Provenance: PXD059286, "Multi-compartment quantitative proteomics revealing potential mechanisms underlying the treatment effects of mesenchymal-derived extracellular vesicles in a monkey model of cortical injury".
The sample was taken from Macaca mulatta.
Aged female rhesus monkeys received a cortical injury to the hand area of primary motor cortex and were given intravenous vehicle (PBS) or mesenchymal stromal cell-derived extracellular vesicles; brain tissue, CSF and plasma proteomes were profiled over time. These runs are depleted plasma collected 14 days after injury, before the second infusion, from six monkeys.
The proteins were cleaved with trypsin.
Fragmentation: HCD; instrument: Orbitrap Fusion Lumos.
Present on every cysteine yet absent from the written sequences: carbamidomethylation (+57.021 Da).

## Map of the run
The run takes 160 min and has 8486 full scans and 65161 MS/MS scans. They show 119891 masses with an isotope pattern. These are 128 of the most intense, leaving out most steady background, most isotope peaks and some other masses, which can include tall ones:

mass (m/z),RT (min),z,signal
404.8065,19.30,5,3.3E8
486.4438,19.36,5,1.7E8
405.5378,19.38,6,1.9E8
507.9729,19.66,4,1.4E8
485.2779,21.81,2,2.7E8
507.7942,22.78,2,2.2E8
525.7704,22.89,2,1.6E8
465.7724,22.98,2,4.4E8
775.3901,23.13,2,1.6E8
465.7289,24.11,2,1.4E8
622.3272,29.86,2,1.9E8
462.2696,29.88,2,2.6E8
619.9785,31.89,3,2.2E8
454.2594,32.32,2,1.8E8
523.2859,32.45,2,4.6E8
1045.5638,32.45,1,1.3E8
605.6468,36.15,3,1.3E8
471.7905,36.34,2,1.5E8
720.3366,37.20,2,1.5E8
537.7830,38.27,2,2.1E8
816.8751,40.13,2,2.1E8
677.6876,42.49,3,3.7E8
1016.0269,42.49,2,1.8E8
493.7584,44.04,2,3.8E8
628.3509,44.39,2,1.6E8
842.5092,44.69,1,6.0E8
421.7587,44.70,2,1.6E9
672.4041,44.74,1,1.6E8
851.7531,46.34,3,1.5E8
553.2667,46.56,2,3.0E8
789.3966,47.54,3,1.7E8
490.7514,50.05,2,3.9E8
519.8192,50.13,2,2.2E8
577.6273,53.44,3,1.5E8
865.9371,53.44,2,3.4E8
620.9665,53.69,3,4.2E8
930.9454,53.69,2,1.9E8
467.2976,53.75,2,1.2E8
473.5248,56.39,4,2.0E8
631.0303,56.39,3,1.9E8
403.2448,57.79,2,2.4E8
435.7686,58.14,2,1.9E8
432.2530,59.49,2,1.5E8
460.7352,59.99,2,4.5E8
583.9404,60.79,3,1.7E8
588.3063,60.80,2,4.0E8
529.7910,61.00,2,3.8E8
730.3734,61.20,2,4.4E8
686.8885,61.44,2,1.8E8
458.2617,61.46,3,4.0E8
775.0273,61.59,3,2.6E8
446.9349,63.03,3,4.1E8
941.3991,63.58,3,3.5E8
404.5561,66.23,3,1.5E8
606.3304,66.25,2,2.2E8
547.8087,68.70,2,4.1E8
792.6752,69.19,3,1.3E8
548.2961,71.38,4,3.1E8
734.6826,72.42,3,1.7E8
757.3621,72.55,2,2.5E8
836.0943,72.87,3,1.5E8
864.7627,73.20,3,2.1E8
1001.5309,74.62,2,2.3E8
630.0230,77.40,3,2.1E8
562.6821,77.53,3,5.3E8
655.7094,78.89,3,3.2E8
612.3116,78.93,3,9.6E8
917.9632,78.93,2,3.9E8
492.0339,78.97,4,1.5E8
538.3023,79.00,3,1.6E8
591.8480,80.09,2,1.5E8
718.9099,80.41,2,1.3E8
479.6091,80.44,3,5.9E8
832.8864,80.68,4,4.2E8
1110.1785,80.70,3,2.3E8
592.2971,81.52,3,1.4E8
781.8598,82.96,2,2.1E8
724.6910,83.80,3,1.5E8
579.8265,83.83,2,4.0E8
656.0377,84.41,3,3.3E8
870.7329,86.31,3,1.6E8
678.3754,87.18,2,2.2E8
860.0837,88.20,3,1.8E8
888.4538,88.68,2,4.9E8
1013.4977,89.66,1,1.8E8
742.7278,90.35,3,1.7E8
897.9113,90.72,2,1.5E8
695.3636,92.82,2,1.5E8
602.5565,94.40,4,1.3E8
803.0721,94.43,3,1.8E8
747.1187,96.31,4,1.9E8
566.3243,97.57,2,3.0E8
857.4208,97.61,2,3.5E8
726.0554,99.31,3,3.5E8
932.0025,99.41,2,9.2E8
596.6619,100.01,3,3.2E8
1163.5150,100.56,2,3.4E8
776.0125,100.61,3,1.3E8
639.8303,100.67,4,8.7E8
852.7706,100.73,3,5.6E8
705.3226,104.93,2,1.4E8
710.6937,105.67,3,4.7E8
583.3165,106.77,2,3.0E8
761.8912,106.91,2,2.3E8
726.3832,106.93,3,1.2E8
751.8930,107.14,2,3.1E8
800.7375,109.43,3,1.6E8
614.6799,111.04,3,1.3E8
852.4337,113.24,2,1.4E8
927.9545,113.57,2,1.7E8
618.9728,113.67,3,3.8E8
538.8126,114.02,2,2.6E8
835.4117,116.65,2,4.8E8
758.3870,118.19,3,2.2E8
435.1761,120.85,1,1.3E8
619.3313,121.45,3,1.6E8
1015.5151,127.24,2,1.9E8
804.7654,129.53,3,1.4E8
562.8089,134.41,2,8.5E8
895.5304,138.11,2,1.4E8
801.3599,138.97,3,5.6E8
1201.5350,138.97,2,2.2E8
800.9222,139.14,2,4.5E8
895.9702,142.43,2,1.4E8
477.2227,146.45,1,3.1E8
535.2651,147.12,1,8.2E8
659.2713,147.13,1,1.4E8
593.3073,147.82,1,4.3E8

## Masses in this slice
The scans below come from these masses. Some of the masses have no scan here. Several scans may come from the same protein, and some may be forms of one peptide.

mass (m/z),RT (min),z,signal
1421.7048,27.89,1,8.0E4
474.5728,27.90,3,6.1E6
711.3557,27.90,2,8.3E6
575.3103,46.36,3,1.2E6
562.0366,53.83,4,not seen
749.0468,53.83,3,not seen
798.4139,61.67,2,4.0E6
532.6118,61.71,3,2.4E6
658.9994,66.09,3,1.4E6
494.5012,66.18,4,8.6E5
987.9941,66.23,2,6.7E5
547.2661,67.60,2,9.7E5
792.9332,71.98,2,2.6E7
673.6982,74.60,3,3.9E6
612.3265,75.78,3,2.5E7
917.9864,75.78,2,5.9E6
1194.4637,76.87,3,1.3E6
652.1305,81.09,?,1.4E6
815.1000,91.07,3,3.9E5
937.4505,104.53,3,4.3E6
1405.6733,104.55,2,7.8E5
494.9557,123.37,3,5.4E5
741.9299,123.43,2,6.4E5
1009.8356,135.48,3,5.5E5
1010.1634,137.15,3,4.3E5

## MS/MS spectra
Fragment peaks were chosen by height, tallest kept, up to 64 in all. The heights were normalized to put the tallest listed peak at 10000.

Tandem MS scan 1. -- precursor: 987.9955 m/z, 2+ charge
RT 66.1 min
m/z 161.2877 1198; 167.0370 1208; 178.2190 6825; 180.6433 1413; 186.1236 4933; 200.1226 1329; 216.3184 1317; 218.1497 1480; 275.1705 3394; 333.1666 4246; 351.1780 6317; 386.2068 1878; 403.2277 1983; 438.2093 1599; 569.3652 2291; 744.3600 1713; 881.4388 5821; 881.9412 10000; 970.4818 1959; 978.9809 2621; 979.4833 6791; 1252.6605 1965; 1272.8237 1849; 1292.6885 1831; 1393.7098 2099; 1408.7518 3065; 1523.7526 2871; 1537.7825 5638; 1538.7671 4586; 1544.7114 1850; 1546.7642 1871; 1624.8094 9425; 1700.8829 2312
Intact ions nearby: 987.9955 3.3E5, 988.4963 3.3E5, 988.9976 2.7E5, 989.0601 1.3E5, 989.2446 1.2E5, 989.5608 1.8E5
Peptide call: NVHSGSTFFRYYLQGAK (confidence 0.99)
From: Inter-alpha-trypsin inhibitor heavy chain 4 (ITIH4, F7GAF7)
Identified fragments:
mz,ion
881.94,y15 2+ 13C
1624.81,y14
979.48,precursor-NH3 2+
351.18,b3
881.44,y15 2+
1537.78,y13
186.12,a2
333.17,b3-H2O
275.17,y3
978.98,precursor-H2O 2+
1393.71,y11
403.23,y4
386.21,y4-NH3
1292.69,y10
438.21,b4
218.15,y2

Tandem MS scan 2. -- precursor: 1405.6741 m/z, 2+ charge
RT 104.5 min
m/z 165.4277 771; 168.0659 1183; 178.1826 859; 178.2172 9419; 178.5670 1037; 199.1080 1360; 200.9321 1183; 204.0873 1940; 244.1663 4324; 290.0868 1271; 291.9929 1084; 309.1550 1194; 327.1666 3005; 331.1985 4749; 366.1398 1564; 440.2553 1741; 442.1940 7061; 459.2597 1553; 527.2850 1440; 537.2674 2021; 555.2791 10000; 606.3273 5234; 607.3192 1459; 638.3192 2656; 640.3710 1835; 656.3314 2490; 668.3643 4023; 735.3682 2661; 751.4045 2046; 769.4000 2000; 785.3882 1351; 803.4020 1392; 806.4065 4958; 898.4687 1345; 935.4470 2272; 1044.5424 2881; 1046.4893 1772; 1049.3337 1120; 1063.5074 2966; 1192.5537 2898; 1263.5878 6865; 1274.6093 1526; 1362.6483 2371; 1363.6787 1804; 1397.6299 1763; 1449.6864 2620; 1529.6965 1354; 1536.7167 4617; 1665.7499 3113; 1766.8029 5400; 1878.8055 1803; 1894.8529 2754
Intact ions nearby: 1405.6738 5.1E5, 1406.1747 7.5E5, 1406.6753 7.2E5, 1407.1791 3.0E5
Peptide call: LPTQDITFQTESSVAEQEAEFQSPK (confidence 0.99)
From: Inter-alpha-trypsin inhibitor heavy chain 4 (ITIH4, F7GAF7)
Identified fragments:
mz,ion
555.28,b5
442.19,internal-PTQD
1263.59,y11
1766.80,y16
606.33,y5
806.41,y7
331.20,y3
1536.72,y14
244.17,y2
668.36,b6
1665.75,y15
327.17,internal-PTQ
1063.51,y9
1192.55,y10
1044.54,b9
1894.85,y17
735.37,y6
1449.69,y13
1362.65,y12
935.45,y8
751.40,b7-H2O
537.27,b5-H2O
769.40,b7
640.37,a6
1046.49,y9-NH3
440.26,b4
459.26,y4
1274.61,b11
527.29,a5
199.11,internal-PT
898.47,b8-H2O
309.16,internal-PTQ-H2O

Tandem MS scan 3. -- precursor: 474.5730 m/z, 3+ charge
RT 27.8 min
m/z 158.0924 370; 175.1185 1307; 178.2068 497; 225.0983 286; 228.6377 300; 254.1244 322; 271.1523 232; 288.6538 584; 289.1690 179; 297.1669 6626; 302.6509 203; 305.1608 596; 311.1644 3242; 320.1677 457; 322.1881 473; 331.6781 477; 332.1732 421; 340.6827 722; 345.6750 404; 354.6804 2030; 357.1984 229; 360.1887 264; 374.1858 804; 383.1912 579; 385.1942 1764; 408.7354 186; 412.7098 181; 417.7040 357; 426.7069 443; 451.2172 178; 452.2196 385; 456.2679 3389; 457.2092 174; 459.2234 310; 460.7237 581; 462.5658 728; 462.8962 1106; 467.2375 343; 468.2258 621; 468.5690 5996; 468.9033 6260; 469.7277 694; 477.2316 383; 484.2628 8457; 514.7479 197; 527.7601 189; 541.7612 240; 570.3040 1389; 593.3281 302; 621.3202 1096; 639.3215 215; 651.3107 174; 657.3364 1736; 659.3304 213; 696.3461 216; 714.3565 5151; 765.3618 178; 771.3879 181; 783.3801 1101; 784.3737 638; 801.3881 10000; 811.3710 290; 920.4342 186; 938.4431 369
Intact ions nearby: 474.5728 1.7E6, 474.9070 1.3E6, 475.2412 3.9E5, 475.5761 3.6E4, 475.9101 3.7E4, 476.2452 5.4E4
Peptide call: NRNVHSGSTFFR (confidence 0.99)
From: Inter-alpha-trypsin inhibitor heavy chain 4 (ITIH4, F7GAF7)
Identified fragments:
mz,ion
801.39,y7
484.26,b4
468.90,precursor-H2O 3+ 13C
468.57,precursor-H2O 3+
714.36,y6
456.27,a4
311.16,b5 2+
354.68,b6 2+
385.19,b3
657.34,y5
570.30,y4
175.12,y1
783.38,y7-H2O
621.32,b5
374.19,b7-H2O 2+
469.73,y8 2+
468.23,b9-H2O 2+
305.16,y2-NH3
460.72,y8-H2O 2+
383.19,b7 2+
322.19,y2
320.17,y5-H2O 2+
426.71,b8 2+
345.68,b6-H2O 2+
477.23,b9 2+
158.09,y1-NH3
938.44,y8
417.70,b8-H2O 2+
467.24,b4-NH3
254.12,b2-NH3
593.33,a5
225.10,internal-HS
541.76,b10-H2O 2+
271.15,b2
357.20,a3
696.35,y6-H2O
639.32,y5-H2O
302.65,b5-NH3 2+
920.43,y8-H2O

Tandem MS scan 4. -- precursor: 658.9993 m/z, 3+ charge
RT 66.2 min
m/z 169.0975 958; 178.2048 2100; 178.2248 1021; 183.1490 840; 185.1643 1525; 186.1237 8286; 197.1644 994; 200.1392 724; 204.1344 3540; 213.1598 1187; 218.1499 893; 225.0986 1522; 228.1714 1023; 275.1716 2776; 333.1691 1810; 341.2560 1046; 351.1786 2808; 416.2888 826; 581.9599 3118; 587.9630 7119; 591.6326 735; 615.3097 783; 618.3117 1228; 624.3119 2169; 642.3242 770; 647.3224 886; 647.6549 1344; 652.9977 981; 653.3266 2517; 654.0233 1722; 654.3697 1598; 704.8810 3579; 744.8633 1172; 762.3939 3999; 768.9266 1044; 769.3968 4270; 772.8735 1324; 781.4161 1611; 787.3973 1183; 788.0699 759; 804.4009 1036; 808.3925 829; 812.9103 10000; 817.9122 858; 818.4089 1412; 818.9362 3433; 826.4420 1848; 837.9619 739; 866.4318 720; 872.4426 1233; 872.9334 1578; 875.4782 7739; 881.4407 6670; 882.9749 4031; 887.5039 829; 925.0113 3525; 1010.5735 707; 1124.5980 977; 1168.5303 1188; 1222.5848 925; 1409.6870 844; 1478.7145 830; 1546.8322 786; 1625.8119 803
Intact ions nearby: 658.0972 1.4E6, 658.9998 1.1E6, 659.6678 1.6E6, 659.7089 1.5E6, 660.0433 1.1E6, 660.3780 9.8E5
Same neutral mass as scan 1, in a different charge state and at about the same time. The peaks in common include that scan's b3, y2, y3 and y15 2+.
Peptide call: NVHSGSTFFRYYLQGAK (confidence 0.90)
From: Inter-alpha-trypsin inhibitor heavy chain 4 (ITIH4, F7GAF7)
Identified fragments:
mz,ion
812.91,y14 2+
186.12,a2
587.96,y15 3+
881.44,y15 2+
769.40,y13 2+
351.18,b3
275.17,y3
653.33,precursor-NH3 3+
333.17,b3-H2O
872.93,y15-NH3 2+
872.44,y15-H2O 2+
804.40,y14-NH3 2+
653.00,precursor-H2O 3+
218.15,y2
200.14,y2-H2O

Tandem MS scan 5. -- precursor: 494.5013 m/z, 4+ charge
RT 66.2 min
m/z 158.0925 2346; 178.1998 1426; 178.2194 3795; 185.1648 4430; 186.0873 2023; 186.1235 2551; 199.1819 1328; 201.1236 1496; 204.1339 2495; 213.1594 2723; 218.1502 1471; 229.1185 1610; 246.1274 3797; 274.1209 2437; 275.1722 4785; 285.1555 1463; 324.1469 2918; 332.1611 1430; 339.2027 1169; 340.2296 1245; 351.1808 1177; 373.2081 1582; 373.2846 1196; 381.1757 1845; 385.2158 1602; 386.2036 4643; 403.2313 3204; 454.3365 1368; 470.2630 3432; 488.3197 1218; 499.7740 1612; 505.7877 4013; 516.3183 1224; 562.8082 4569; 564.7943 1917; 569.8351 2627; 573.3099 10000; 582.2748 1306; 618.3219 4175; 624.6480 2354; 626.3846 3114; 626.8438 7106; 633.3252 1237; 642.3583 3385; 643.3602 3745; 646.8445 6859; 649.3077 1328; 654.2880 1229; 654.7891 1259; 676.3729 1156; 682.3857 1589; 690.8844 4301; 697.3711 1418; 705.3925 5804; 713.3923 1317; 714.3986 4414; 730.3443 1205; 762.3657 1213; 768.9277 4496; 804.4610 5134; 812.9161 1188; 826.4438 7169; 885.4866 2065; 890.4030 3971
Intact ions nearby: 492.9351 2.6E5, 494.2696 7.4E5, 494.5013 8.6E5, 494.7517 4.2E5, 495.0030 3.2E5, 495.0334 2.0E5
The same neutral mass as scan 4, in a different charge state and at about the same time. Recurring here: scan 4's b3, y2, y3 and y14 2+.
Peptide call: NVHSGSTFFRYYLQGAK (confidence 0.99)
From: Inter-alpha-trypsin inhibitor heavy chain 4 (ITIH4, F7GAF7)
Identified fragments:
mz,ion
573.31,y9 2+
646.84,y10 2+
275.17,y3
386.20,y4-NH3
403.23,y4
186.12,a2
564.79,y9-NH3 2+
499.77,y8 2+
201.12,y2-NH3
218.15,y2
697.37,y11 2+
516.32,y5
730.34,b12 2+
812.92,y14 2+
351.18,b3

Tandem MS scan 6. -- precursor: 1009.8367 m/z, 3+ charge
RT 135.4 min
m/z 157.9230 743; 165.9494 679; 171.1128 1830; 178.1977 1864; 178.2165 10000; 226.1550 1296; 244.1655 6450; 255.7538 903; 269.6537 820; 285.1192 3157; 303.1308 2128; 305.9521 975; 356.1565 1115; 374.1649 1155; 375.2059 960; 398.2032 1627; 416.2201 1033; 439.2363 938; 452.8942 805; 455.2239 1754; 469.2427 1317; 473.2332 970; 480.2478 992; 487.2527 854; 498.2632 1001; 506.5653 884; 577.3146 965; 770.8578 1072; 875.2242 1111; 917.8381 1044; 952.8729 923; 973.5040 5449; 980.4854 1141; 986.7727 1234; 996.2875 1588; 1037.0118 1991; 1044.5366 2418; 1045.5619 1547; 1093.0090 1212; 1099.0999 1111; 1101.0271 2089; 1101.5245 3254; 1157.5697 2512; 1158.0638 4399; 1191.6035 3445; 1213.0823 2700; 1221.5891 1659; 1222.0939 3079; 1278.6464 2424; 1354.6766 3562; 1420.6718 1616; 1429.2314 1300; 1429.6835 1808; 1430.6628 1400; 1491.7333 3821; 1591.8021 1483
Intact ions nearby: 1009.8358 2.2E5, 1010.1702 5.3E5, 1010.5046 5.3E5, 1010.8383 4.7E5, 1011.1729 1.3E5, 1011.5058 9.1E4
Peptide call: AVSGGTIQIENGYFVHYFAPEGLTTMPK (confidence 0.90)
From: Inter-alpha-trypsin inhibitor heavy chain 4 (ITIH4, F7GAF7)
Identified fragments:
mz,ion
244.17,y2
973.50,y9
1158.06,y20 2+ 13C
1491.73,y13
1354.68,y12
1191.60,y11
1101.52,y19 2+ 13C
1222.09,y21 2+ 13C
1213.08,y21-NH3 2+
1157.57,y20 2+
1044.54,y10
303.13,internal-SGGT
1101.03,y19 2+
171.11,b2
455.22,b6-H2O
1221.59,y21 2+
1420.67,b14-NH3
226.16,y2-H2O
473.23,b6
375.21,y3
487.25,y9 2+

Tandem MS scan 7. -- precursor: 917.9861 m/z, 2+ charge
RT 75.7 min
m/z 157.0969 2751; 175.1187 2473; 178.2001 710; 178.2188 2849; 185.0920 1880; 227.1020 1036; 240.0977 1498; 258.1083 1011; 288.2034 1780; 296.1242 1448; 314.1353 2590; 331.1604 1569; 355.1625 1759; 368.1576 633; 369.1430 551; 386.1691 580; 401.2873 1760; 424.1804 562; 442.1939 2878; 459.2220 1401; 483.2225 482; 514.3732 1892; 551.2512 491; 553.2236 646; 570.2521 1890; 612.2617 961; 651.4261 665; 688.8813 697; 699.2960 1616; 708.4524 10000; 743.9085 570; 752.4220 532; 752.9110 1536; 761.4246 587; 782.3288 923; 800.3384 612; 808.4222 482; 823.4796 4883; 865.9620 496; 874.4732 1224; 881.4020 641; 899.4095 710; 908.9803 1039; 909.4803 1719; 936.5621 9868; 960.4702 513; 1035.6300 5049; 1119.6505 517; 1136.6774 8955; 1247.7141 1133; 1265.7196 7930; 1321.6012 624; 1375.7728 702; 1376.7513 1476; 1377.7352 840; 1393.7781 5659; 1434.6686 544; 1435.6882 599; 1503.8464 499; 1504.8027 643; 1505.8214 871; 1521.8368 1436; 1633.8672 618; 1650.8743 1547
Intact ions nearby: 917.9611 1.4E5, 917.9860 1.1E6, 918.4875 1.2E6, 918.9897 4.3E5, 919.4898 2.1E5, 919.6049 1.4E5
Peptide call: SPEQQETVLDGHLIIR (confidence 0.99)
From: Inter-alpha-trypsin inhibitor heavy chain 4 (ITIH4, F7GAF7)
Identified fragments:
mz,ion
708.45,y6
936.56,y8
1136.68,y10
1265.72,y11
1393.78,y12
1035.63,y9
823.48,y7
442.19,b4
157.10,a2
314.14,b3
175.12,y1
514.37,y4
570.25,b5
185.09,b2
288.20,y2
401.29,y3
355.16,internal-PEQ
909.48,precursor-NH3 2+
699.30,b6
1650.87,y14
752.91,y13-NH3 2+
240.10,internal-EQ-H2O
1376.75,y12-NH3
296.12,b3-H2O
1521.84,y13
874.47,y15 2+
1247.71,y11-H2O
908.98,precursor-H2O 2+
227.10,internal-PE
258.11,internal-EQ
612.26,internal-PEQQE
782.33,b7-H2O
899.41,b8
1375.77,y12-H2O
688.88,y12-NH3 2+
651.43,y5
553.22,b5-NH3
1504.80,y13-NH3
881.40,b8-H2O
368.16,internal-EQQ-H2O
1321.60,b12
1633.87,y14-NH3
800.34,b7
761.42,y13 2+
386.17,internal-EQQ
424.18,b4-H2O
752.42,y13-H2O 2+
1119.65,y10-NH3
865.96,y15-NH3 2+
483.22,internal-PEQQ

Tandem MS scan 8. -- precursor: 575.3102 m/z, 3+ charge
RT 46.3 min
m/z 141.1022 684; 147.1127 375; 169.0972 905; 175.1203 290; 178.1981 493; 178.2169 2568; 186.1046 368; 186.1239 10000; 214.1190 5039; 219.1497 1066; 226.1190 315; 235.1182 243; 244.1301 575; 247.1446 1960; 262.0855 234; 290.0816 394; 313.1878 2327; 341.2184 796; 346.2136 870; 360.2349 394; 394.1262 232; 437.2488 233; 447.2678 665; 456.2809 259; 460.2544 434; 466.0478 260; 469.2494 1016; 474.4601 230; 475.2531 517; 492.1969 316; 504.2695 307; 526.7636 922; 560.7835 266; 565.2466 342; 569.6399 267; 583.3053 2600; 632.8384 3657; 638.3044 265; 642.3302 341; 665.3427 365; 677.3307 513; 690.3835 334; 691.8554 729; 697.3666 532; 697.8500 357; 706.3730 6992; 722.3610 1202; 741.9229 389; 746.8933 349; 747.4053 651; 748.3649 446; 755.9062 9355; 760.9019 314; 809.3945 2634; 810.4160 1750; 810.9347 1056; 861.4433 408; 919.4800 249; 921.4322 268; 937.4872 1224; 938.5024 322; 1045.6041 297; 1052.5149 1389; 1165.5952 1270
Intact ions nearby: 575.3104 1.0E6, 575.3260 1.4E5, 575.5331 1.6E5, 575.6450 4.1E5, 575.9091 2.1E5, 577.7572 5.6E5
Peptide call: NVVFVIDKSGSMSGRK (confidence 0.99)
From: Inter-alpha-trypsin inhibitor heavy chain 4 (ITIH4, F7GAF7)
Identified fragments:
mz,ion
186.12,a2
755.91,y14 2+
706.37,y13 2+
214.12,b2
632.84,y12 2+
809.39,y8
583.31,y11 2+
313.19,b3
247.14,internal-VF
1052.51,y10
1165.60,y11
937.49,y9
722.36,y7
219.15,internal-VF-CO
469.25,y9 2+
526.76,y10 2+
346.21,internal-VVF
447.27,y4
244.13,internal-DK
697.37,y13-H2O 2+
475.25,internal-FVID
460.25,b4
360.23,y3
147.11,y1
665.34,y6
746.89,y14-H2O 2+
569.64,precursor-NH3 3+
456.28,internal-VIDK
919.48,y9-H2O

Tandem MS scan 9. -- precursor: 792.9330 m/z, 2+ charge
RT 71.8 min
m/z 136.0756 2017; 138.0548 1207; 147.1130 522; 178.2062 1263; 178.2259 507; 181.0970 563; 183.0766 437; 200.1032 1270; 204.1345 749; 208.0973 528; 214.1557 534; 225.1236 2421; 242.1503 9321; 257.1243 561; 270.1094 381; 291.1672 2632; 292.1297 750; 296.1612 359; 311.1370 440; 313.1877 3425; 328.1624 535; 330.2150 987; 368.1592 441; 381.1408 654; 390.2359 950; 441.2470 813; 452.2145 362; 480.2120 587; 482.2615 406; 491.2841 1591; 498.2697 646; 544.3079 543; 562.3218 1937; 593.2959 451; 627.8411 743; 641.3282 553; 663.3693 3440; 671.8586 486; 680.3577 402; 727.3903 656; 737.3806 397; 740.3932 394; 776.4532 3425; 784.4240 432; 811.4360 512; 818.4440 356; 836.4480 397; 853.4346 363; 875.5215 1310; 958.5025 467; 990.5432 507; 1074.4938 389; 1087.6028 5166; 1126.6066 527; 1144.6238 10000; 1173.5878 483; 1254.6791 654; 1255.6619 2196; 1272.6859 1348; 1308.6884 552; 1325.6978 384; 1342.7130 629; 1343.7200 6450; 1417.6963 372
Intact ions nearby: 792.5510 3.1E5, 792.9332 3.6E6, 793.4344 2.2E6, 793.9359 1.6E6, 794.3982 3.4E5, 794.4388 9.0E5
Peptide call: LQAQGPDVLTATVSGK (confidence 0.99)
From: Inter-alpha-trypsin inhibitor heavy chain 4 (ITIH4, F7GAF7)
Identified fragments:
mz,ion
1144.62,y12
242.15,b2
1343.72,y14
1087.60,y11
663.37,y7
313.19,b3
776.45,y8
291.17,y3
225.12,b2-NH3
1255.66,y13-NH3
562.32,y6
491.28,y5
1272.69,y13
875.52,y9
200.10,internal-QA
390.24,y4
441.25,b4
204.13,y2
627.84,y13-H2O 2+
727.39,y15-H2O 2+
1254.68,y13-H2O
498.27,b5
257.12,internal-AQG
544.31,y11 2+
328.16,internal-QAQ
214.16,a2
1126.61,y12-H2O
147.11,y1
990.54,y10
784.42,precursor-NH3 2+
270.11,internal-GPD
296.16,b3-NH3
Another precursor seems to contribute: YQEDTCYGDAGSAFAVHDLEK, 3+, precursor 792.67. Ions: b2 292.13, y5 641.33, y6 740.39, y7 811.44, y8 958.50, y11 1173.59

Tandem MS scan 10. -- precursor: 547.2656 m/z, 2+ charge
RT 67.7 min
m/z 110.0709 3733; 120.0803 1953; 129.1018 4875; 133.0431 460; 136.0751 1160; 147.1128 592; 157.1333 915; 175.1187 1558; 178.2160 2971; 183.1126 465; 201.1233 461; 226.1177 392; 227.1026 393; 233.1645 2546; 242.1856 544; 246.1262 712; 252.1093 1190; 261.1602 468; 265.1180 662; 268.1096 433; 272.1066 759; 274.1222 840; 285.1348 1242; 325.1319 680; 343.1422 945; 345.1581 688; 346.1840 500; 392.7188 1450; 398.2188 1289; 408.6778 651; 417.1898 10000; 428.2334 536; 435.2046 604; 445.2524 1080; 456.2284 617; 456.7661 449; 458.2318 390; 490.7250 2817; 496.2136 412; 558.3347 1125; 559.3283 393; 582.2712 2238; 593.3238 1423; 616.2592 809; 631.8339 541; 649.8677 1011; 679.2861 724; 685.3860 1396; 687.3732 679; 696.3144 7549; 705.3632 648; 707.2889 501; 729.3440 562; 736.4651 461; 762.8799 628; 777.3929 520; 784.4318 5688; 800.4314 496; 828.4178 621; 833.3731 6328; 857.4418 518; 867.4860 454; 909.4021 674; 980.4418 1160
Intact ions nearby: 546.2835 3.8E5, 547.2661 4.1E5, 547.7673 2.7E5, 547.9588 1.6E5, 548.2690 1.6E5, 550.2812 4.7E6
Peptide call: IFHNFMER (confidence 0.99)
From: Inter-alpha-trypsin inhibitor heavy chain 4 (ITIH4, F7GAF7)
Identified fragments:
mz,ion
417.19,y6 2+
696.31,y5
833.37,y6
110.07,imm. H
490.73,y7 2+
233.16,a2
582.27,y4
120.08,imm. F
175.12,y1
398.22,b3
285.13,internal-FH
252.11,internal-HN
980.44,y7
679.29,y5-NH3
408.68,y6-NH3 2+
435.20,y3
261.16,b2

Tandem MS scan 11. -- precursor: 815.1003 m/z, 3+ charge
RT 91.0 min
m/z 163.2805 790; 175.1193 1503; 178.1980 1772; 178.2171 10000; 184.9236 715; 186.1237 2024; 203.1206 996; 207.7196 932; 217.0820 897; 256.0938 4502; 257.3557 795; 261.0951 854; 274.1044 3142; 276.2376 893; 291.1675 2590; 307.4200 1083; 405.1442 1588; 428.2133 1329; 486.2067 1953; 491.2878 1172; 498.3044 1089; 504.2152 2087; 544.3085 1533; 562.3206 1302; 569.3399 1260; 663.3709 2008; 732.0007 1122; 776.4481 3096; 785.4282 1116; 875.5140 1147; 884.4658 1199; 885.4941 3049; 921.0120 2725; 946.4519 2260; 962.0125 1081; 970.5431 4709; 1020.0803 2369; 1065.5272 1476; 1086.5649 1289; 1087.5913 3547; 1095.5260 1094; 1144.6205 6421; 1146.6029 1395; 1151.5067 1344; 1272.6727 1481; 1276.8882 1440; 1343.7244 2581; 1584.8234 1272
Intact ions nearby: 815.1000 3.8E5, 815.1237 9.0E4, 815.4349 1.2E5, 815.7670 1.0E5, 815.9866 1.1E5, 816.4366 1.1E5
Relative to scan 9, this peptide measures about 858.43 Da heavier. The peaks in common include that scan's y7, y8, y9, y11, y11 2+, y12, y13 and y14.
Peptide call: GSEMVVAGKLQAQGPDVLTATVSGK (confidence 0.99)
From: Inter-alpha-trypsin inhibitor heavy chain 4 (ITIH4, F7GAF7)
Identified fragments:
mz,ion
1144.62,y12
970.54,y20 2+
256.09,b3-H2O
1087.59,y11
274.10,b3
776.45,y8
885.49,y18 2+
921.01,y19 2+
291.17,y3
1343.72,y14
1020.08,y21 2+
504.22,b5
186.12,y2-H2O
663.37,y7
486.21,b5-H2O
405.14,b4
544.31,y11 2+
1272.67,y13
562.32,y6
491.29,y5
875.51,y9
962.01,y20-NH3 2+
217.08,internal-SE

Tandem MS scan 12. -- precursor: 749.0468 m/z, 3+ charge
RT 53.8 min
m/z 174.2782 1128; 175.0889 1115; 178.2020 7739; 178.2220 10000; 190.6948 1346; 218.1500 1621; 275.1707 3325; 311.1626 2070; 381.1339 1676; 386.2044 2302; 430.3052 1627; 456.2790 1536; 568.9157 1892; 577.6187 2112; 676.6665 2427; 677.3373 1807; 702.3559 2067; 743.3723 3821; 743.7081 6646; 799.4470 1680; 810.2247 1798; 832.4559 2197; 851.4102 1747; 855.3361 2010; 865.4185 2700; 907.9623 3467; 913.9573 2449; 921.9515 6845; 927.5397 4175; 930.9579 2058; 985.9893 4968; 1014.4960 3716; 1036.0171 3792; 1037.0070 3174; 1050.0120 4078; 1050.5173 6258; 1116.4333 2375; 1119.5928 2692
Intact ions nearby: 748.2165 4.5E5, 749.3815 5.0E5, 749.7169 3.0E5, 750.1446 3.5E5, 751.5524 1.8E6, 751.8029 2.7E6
Relative to scan 5, this peptide measures about 270.14 Da heavier. Recurring here: scan 5's y2 and y3. Shifted by that mass, divided by the ion's charge: scan 5's b12 2+ to 865.42 (b14 2+ here).
Peptide call: NRNVHSGSTFFRYYLQGAK (confidence 0.90)
From: Inter-alpha-trypsin inhibitor heavy chain 4 (ITIH4, F7GAF7)
Identified fragments:
mz,ion
921.95,b15 2+
743.71,precursor-NH3 3+ 13C
1050.52,b18 2+ 13C
985.99,b16 2+
1050.01,b18 2+
743.37,precursor-NH3 3+
1014.50,b17 2+
275.17,y3
865.42,b14 2+
386.20,y4-NH3
311.16,b5 2+
702.36,b12 2+
930.96,y16 2+
218.15,y2

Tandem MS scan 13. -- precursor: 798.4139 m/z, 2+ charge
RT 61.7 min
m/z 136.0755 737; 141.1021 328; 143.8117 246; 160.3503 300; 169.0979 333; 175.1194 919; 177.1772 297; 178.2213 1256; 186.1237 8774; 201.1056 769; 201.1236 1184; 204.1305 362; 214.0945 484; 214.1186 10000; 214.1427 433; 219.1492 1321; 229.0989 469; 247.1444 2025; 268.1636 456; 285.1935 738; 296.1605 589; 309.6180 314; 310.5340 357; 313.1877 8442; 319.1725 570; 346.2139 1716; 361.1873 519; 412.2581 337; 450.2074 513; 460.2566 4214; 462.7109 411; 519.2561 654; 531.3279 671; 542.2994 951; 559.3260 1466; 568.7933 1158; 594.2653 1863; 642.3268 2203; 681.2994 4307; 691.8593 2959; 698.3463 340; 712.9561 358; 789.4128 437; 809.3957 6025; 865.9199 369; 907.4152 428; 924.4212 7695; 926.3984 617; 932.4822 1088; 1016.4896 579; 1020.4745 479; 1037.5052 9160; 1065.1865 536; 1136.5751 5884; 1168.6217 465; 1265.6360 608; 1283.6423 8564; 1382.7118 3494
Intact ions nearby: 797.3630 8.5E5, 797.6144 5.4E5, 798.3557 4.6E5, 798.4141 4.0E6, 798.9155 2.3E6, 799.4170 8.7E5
Against scan 8, the neutral mass is about 128.10 Da lighter. The peaks in common include scan 8's b2, b3 and b4. Shifted by that mass: that scan's y4 to 319.17 (y3 here), y7 to 594.27 (y6 here), y8 to 681.30 (y7 here), y9 to 809.40 (y8 here), y10 to 924.42 (y9 here).
Peptide call: NVVFVIDKSGSMSGR (confidence 0.99)
From: Inter-alpha-trypsin inhibitor heavy chain 4 (ITIH4, F7GAF7)
Identified fragments:
mz,ion
214.12,b2
1037.51,y10
186.12,a2
1283.64,y12
313.19,b3
924.42,y9
809.40,y8
1136.58,y11
681.30,y7
460.26,b4
1382.71,y13
691.86,y13 2+
642.33,y12 2+
247.14,internal-VF
594.27,y6
346.21,internal-VVF
559.33,b5
219.15,internal-VF-CO
568.79,y11 2+
542.30,b5-NH3
175.12,y1
285.19,a3
531.33,a5
519.26,y10 2+
1265.64,y12-H2O
296.16,b3-NH3
319.17,y3
1020.47,y10-NH3
789.41,precursor-H2O 2+
462.71,y9 2+

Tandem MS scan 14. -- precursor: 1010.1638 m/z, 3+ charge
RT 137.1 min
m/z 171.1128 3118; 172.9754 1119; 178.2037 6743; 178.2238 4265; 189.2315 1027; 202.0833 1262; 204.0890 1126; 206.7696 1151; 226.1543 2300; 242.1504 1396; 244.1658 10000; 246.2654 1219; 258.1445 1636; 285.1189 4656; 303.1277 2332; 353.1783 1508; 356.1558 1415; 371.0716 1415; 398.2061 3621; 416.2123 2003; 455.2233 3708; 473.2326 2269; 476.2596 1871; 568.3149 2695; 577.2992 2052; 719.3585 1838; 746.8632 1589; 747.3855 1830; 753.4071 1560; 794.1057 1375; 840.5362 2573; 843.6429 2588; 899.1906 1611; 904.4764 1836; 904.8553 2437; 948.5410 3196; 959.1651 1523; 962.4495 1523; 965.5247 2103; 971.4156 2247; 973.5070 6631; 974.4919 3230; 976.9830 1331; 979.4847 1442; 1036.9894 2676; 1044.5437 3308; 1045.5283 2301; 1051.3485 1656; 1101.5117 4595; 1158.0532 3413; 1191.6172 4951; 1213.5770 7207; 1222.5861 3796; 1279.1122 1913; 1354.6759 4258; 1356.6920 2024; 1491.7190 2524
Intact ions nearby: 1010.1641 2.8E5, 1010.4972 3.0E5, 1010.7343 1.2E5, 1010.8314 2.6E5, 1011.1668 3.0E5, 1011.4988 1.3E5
Against scan 6, this peptide measures about 0.98 Da heavier. Shared peaks include that scan's b2, b6, y2, y9, y10, y11, y12 and y13. Moved by the same mass, divided by the ion's charge: that scan's y19 2+ to 1101.51, y20 2+ to 1158.05.
Peptide call: AVSGGTIQIEN[Deamidated]GYFVHYFAPEGLTTMPK (confidence 0.98)
From: Inter-alpha-trypsin inhibitor heavy chain 4 (ITIH4, F7GAF7)
Identified fragments:
mz,ion
244.17,y2
1213.58,y21-NH3 2+
973.51,y9
1191.62,y11
1101.51,y19 2+
1354.68,y12
455.22,b6-H2O
1158.05,y20 2+
1044.54,y10
171.11,b2
568.31,b7-H2O
1036.99,y18 2+
1491.72,y13
303.13,internal-SGGT
226.15,y2-H2O
473.23,b6
577.30,y5
476.26,y4
258.14,b3
979.48,y17 2+
242.15,internal-IQ
202.08,internal-SGG

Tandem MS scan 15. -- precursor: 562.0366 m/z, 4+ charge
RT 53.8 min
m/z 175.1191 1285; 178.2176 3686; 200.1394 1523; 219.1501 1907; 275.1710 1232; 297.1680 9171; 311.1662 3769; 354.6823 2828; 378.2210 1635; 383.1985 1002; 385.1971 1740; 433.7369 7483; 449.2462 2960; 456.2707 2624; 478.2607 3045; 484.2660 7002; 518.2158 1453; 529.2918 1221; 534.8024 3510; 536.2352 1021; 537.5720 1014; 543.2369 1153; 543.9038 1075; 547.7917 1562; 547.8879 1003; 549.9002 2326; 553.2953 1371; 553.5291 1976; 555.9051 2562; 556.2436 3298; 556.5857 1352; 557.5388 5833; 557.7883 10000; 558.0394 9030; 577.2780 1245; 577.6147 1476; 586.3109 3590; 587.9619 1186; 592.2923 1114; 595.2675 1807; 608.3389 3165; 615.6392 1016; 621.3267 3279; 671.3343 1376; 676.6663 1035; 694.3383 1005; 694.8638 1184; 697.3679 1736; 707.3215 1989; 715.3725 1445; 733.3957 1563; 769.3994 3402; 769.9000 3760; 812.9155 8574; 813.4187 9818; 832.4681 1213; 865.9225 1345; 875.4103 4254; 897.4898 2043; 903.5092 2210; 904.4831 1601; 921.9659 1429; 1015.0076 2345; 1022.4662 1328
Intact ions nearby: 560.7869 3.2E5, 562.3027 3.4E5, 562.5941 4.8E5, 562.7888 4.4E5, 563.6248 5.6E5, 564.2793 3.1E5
Same neutral mass as scan 12, in a different charge state and at about the same time. Recurring here: that scan's b5 2+, b15 2+ and y3.
Peptide call: NRNVHSGSTFFRYYLQGAK (confidence 0.99)
From: Inter-alpha-trypsin inhibitor heavy chain 4 (ITIH4, F7GAF7)
Identified fragments:
mz,ion
557.79,precursor-NH3 4+
813.42,y14 2+ 13C
558.04,precursor-NH3 4+ 13C
812.92,y14 2+
484.27,b4
557.54,precursor-H2O 4+
311.17,b5 2+
769.90,y13 2+ 13C
769.40,y13 2+
621.33,b5
354.68,b6 2+
456.27,a4
385.20,b3
697.37,y11 2+
200.14,y2-H2O
577.61,b14 3+ 13C
921.97,b15 2+
577.28,b14 3+
275.17,y3
587.96,y15 3+
676.67,b17 3+
383.20,b7 2+

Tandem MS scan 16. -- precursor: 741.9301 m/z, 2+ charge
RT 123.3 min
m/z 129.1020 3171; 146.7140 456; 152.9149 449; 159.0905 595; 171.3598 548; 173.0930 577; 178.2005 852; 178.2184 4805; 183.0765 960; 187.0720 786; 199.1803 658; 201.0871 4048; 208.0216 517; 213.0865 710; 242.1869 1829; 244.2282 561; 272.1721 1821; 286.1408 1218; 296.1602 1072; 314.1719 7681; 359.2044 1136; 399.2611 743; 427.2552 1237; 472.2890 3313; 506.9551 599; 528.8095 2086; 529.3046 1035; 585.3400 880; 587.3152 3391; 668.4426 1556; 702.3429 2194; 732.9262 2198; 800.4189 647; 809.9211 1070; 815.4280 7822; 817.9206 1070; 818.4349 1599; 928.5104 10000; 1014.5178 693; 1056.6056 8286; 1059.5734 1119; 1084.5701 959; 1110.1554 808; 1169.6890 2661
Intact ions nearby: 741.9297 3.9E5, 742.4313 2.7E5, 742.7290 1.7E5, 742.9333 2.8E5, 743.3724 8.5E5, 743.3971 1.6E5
Peptide call: EALIKILDDLSPR (confidence 0.99)
From: Inter-alpha-trypsin inhibitor heavy chain 4 (ITIH4, F7GAF7)
Identified fragments:
mz,ion
928.51,y8
1056.61,y9
815.43,y7
314.17,b3
201.09,b2
587.32,y5
472.29,y4
1169.69,y10
732.93,precursor-H2O 2+
702.34,y6
528.81,y9 2+
242.19,internal-IK
272.17,y2
427.26,b4
359.20,y3
296.16,b3-H2O
183.08,b2-H2O
399.26,a4
173.09,a2

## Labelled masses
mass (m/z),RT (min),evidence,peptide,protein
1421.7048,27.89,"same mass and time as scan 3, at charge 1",NRNVHSGSTFFR,ITIH4
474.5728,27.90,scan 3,NRNVHSGSTFFR,ITIH4
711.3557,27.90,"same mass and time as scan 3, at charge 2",NRNVHSGSTFFR,ITIH4
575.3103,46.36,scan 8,NVVFVIDKSGSMSGRK,ITIH4
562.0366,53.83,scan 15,NRNVHSGSTFFRYYLQGAK,ITIH4
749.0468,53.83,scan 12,NRNVHSGSTFFRYYLQGAK,ITIH4
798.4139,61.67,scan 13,NVVFVIDKSGSMSGR,ITIH4
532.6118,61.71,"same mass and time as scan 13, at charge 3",NVVFVIDKSGSMSGR,ITIH4
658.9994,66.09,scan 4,NVHSGSTFFRYYLQGAK,ITIH4
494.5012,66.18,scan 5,NVHSGSTFFRYYLQGAK,ITIH4
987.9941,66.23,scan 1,NVHSGSTFFRYYLQGAK,ITIH4
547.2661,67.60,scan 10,IFHNFMER,ITIH4
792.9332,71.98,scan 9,LQAQGPDVLTATVSGK,ITIH4
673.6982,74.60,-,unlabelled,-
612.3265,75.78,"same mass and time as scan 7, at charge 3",SPEQQETVLDGHLIIR,ITIH4
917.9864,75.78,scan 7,SPEQQETVLDGHLIIR,ITIH4
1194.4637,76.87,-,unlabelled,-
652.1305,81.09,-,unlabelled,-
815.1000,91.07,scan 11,GSEMVVAGKLQAQGPDVLTATVSGK,ITIH4
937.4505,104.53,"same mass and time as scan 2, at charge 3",LPTQDITFQTESSVAEQEAEFQSPK,ITIH4
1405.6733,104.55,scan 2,LPTQDITFQTESSVAEQEAEFQSPK,ITIH4
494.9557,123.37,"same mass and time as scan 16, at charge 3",EALIKILDDLSPR,ITIH4
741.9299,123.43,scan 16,EALIKILDDLSPR,ITIH4
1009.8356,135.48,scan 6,AVSGGTIQIENGYFVHYFAPEGLTTMPK,ITIH4
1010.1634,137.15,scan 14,AVSGGTIQIEN[Deamidated]GYFVHYFAPEGLTTMPK,ITIH4

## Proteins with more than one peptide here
- Scans 1, 2, 3, 4, 5, 6, 7, 8, 9, 10, 11, 12, 13, 14, 15 and 16: 12 peptides of Inter-alpha-trypsin inhibitor heavy chain 4 (ITIH4, F7GAF7). These scans cover residues 225-240, 246-289, 295-307, 488-537, 539-546 and 615-633 of its 926 residues.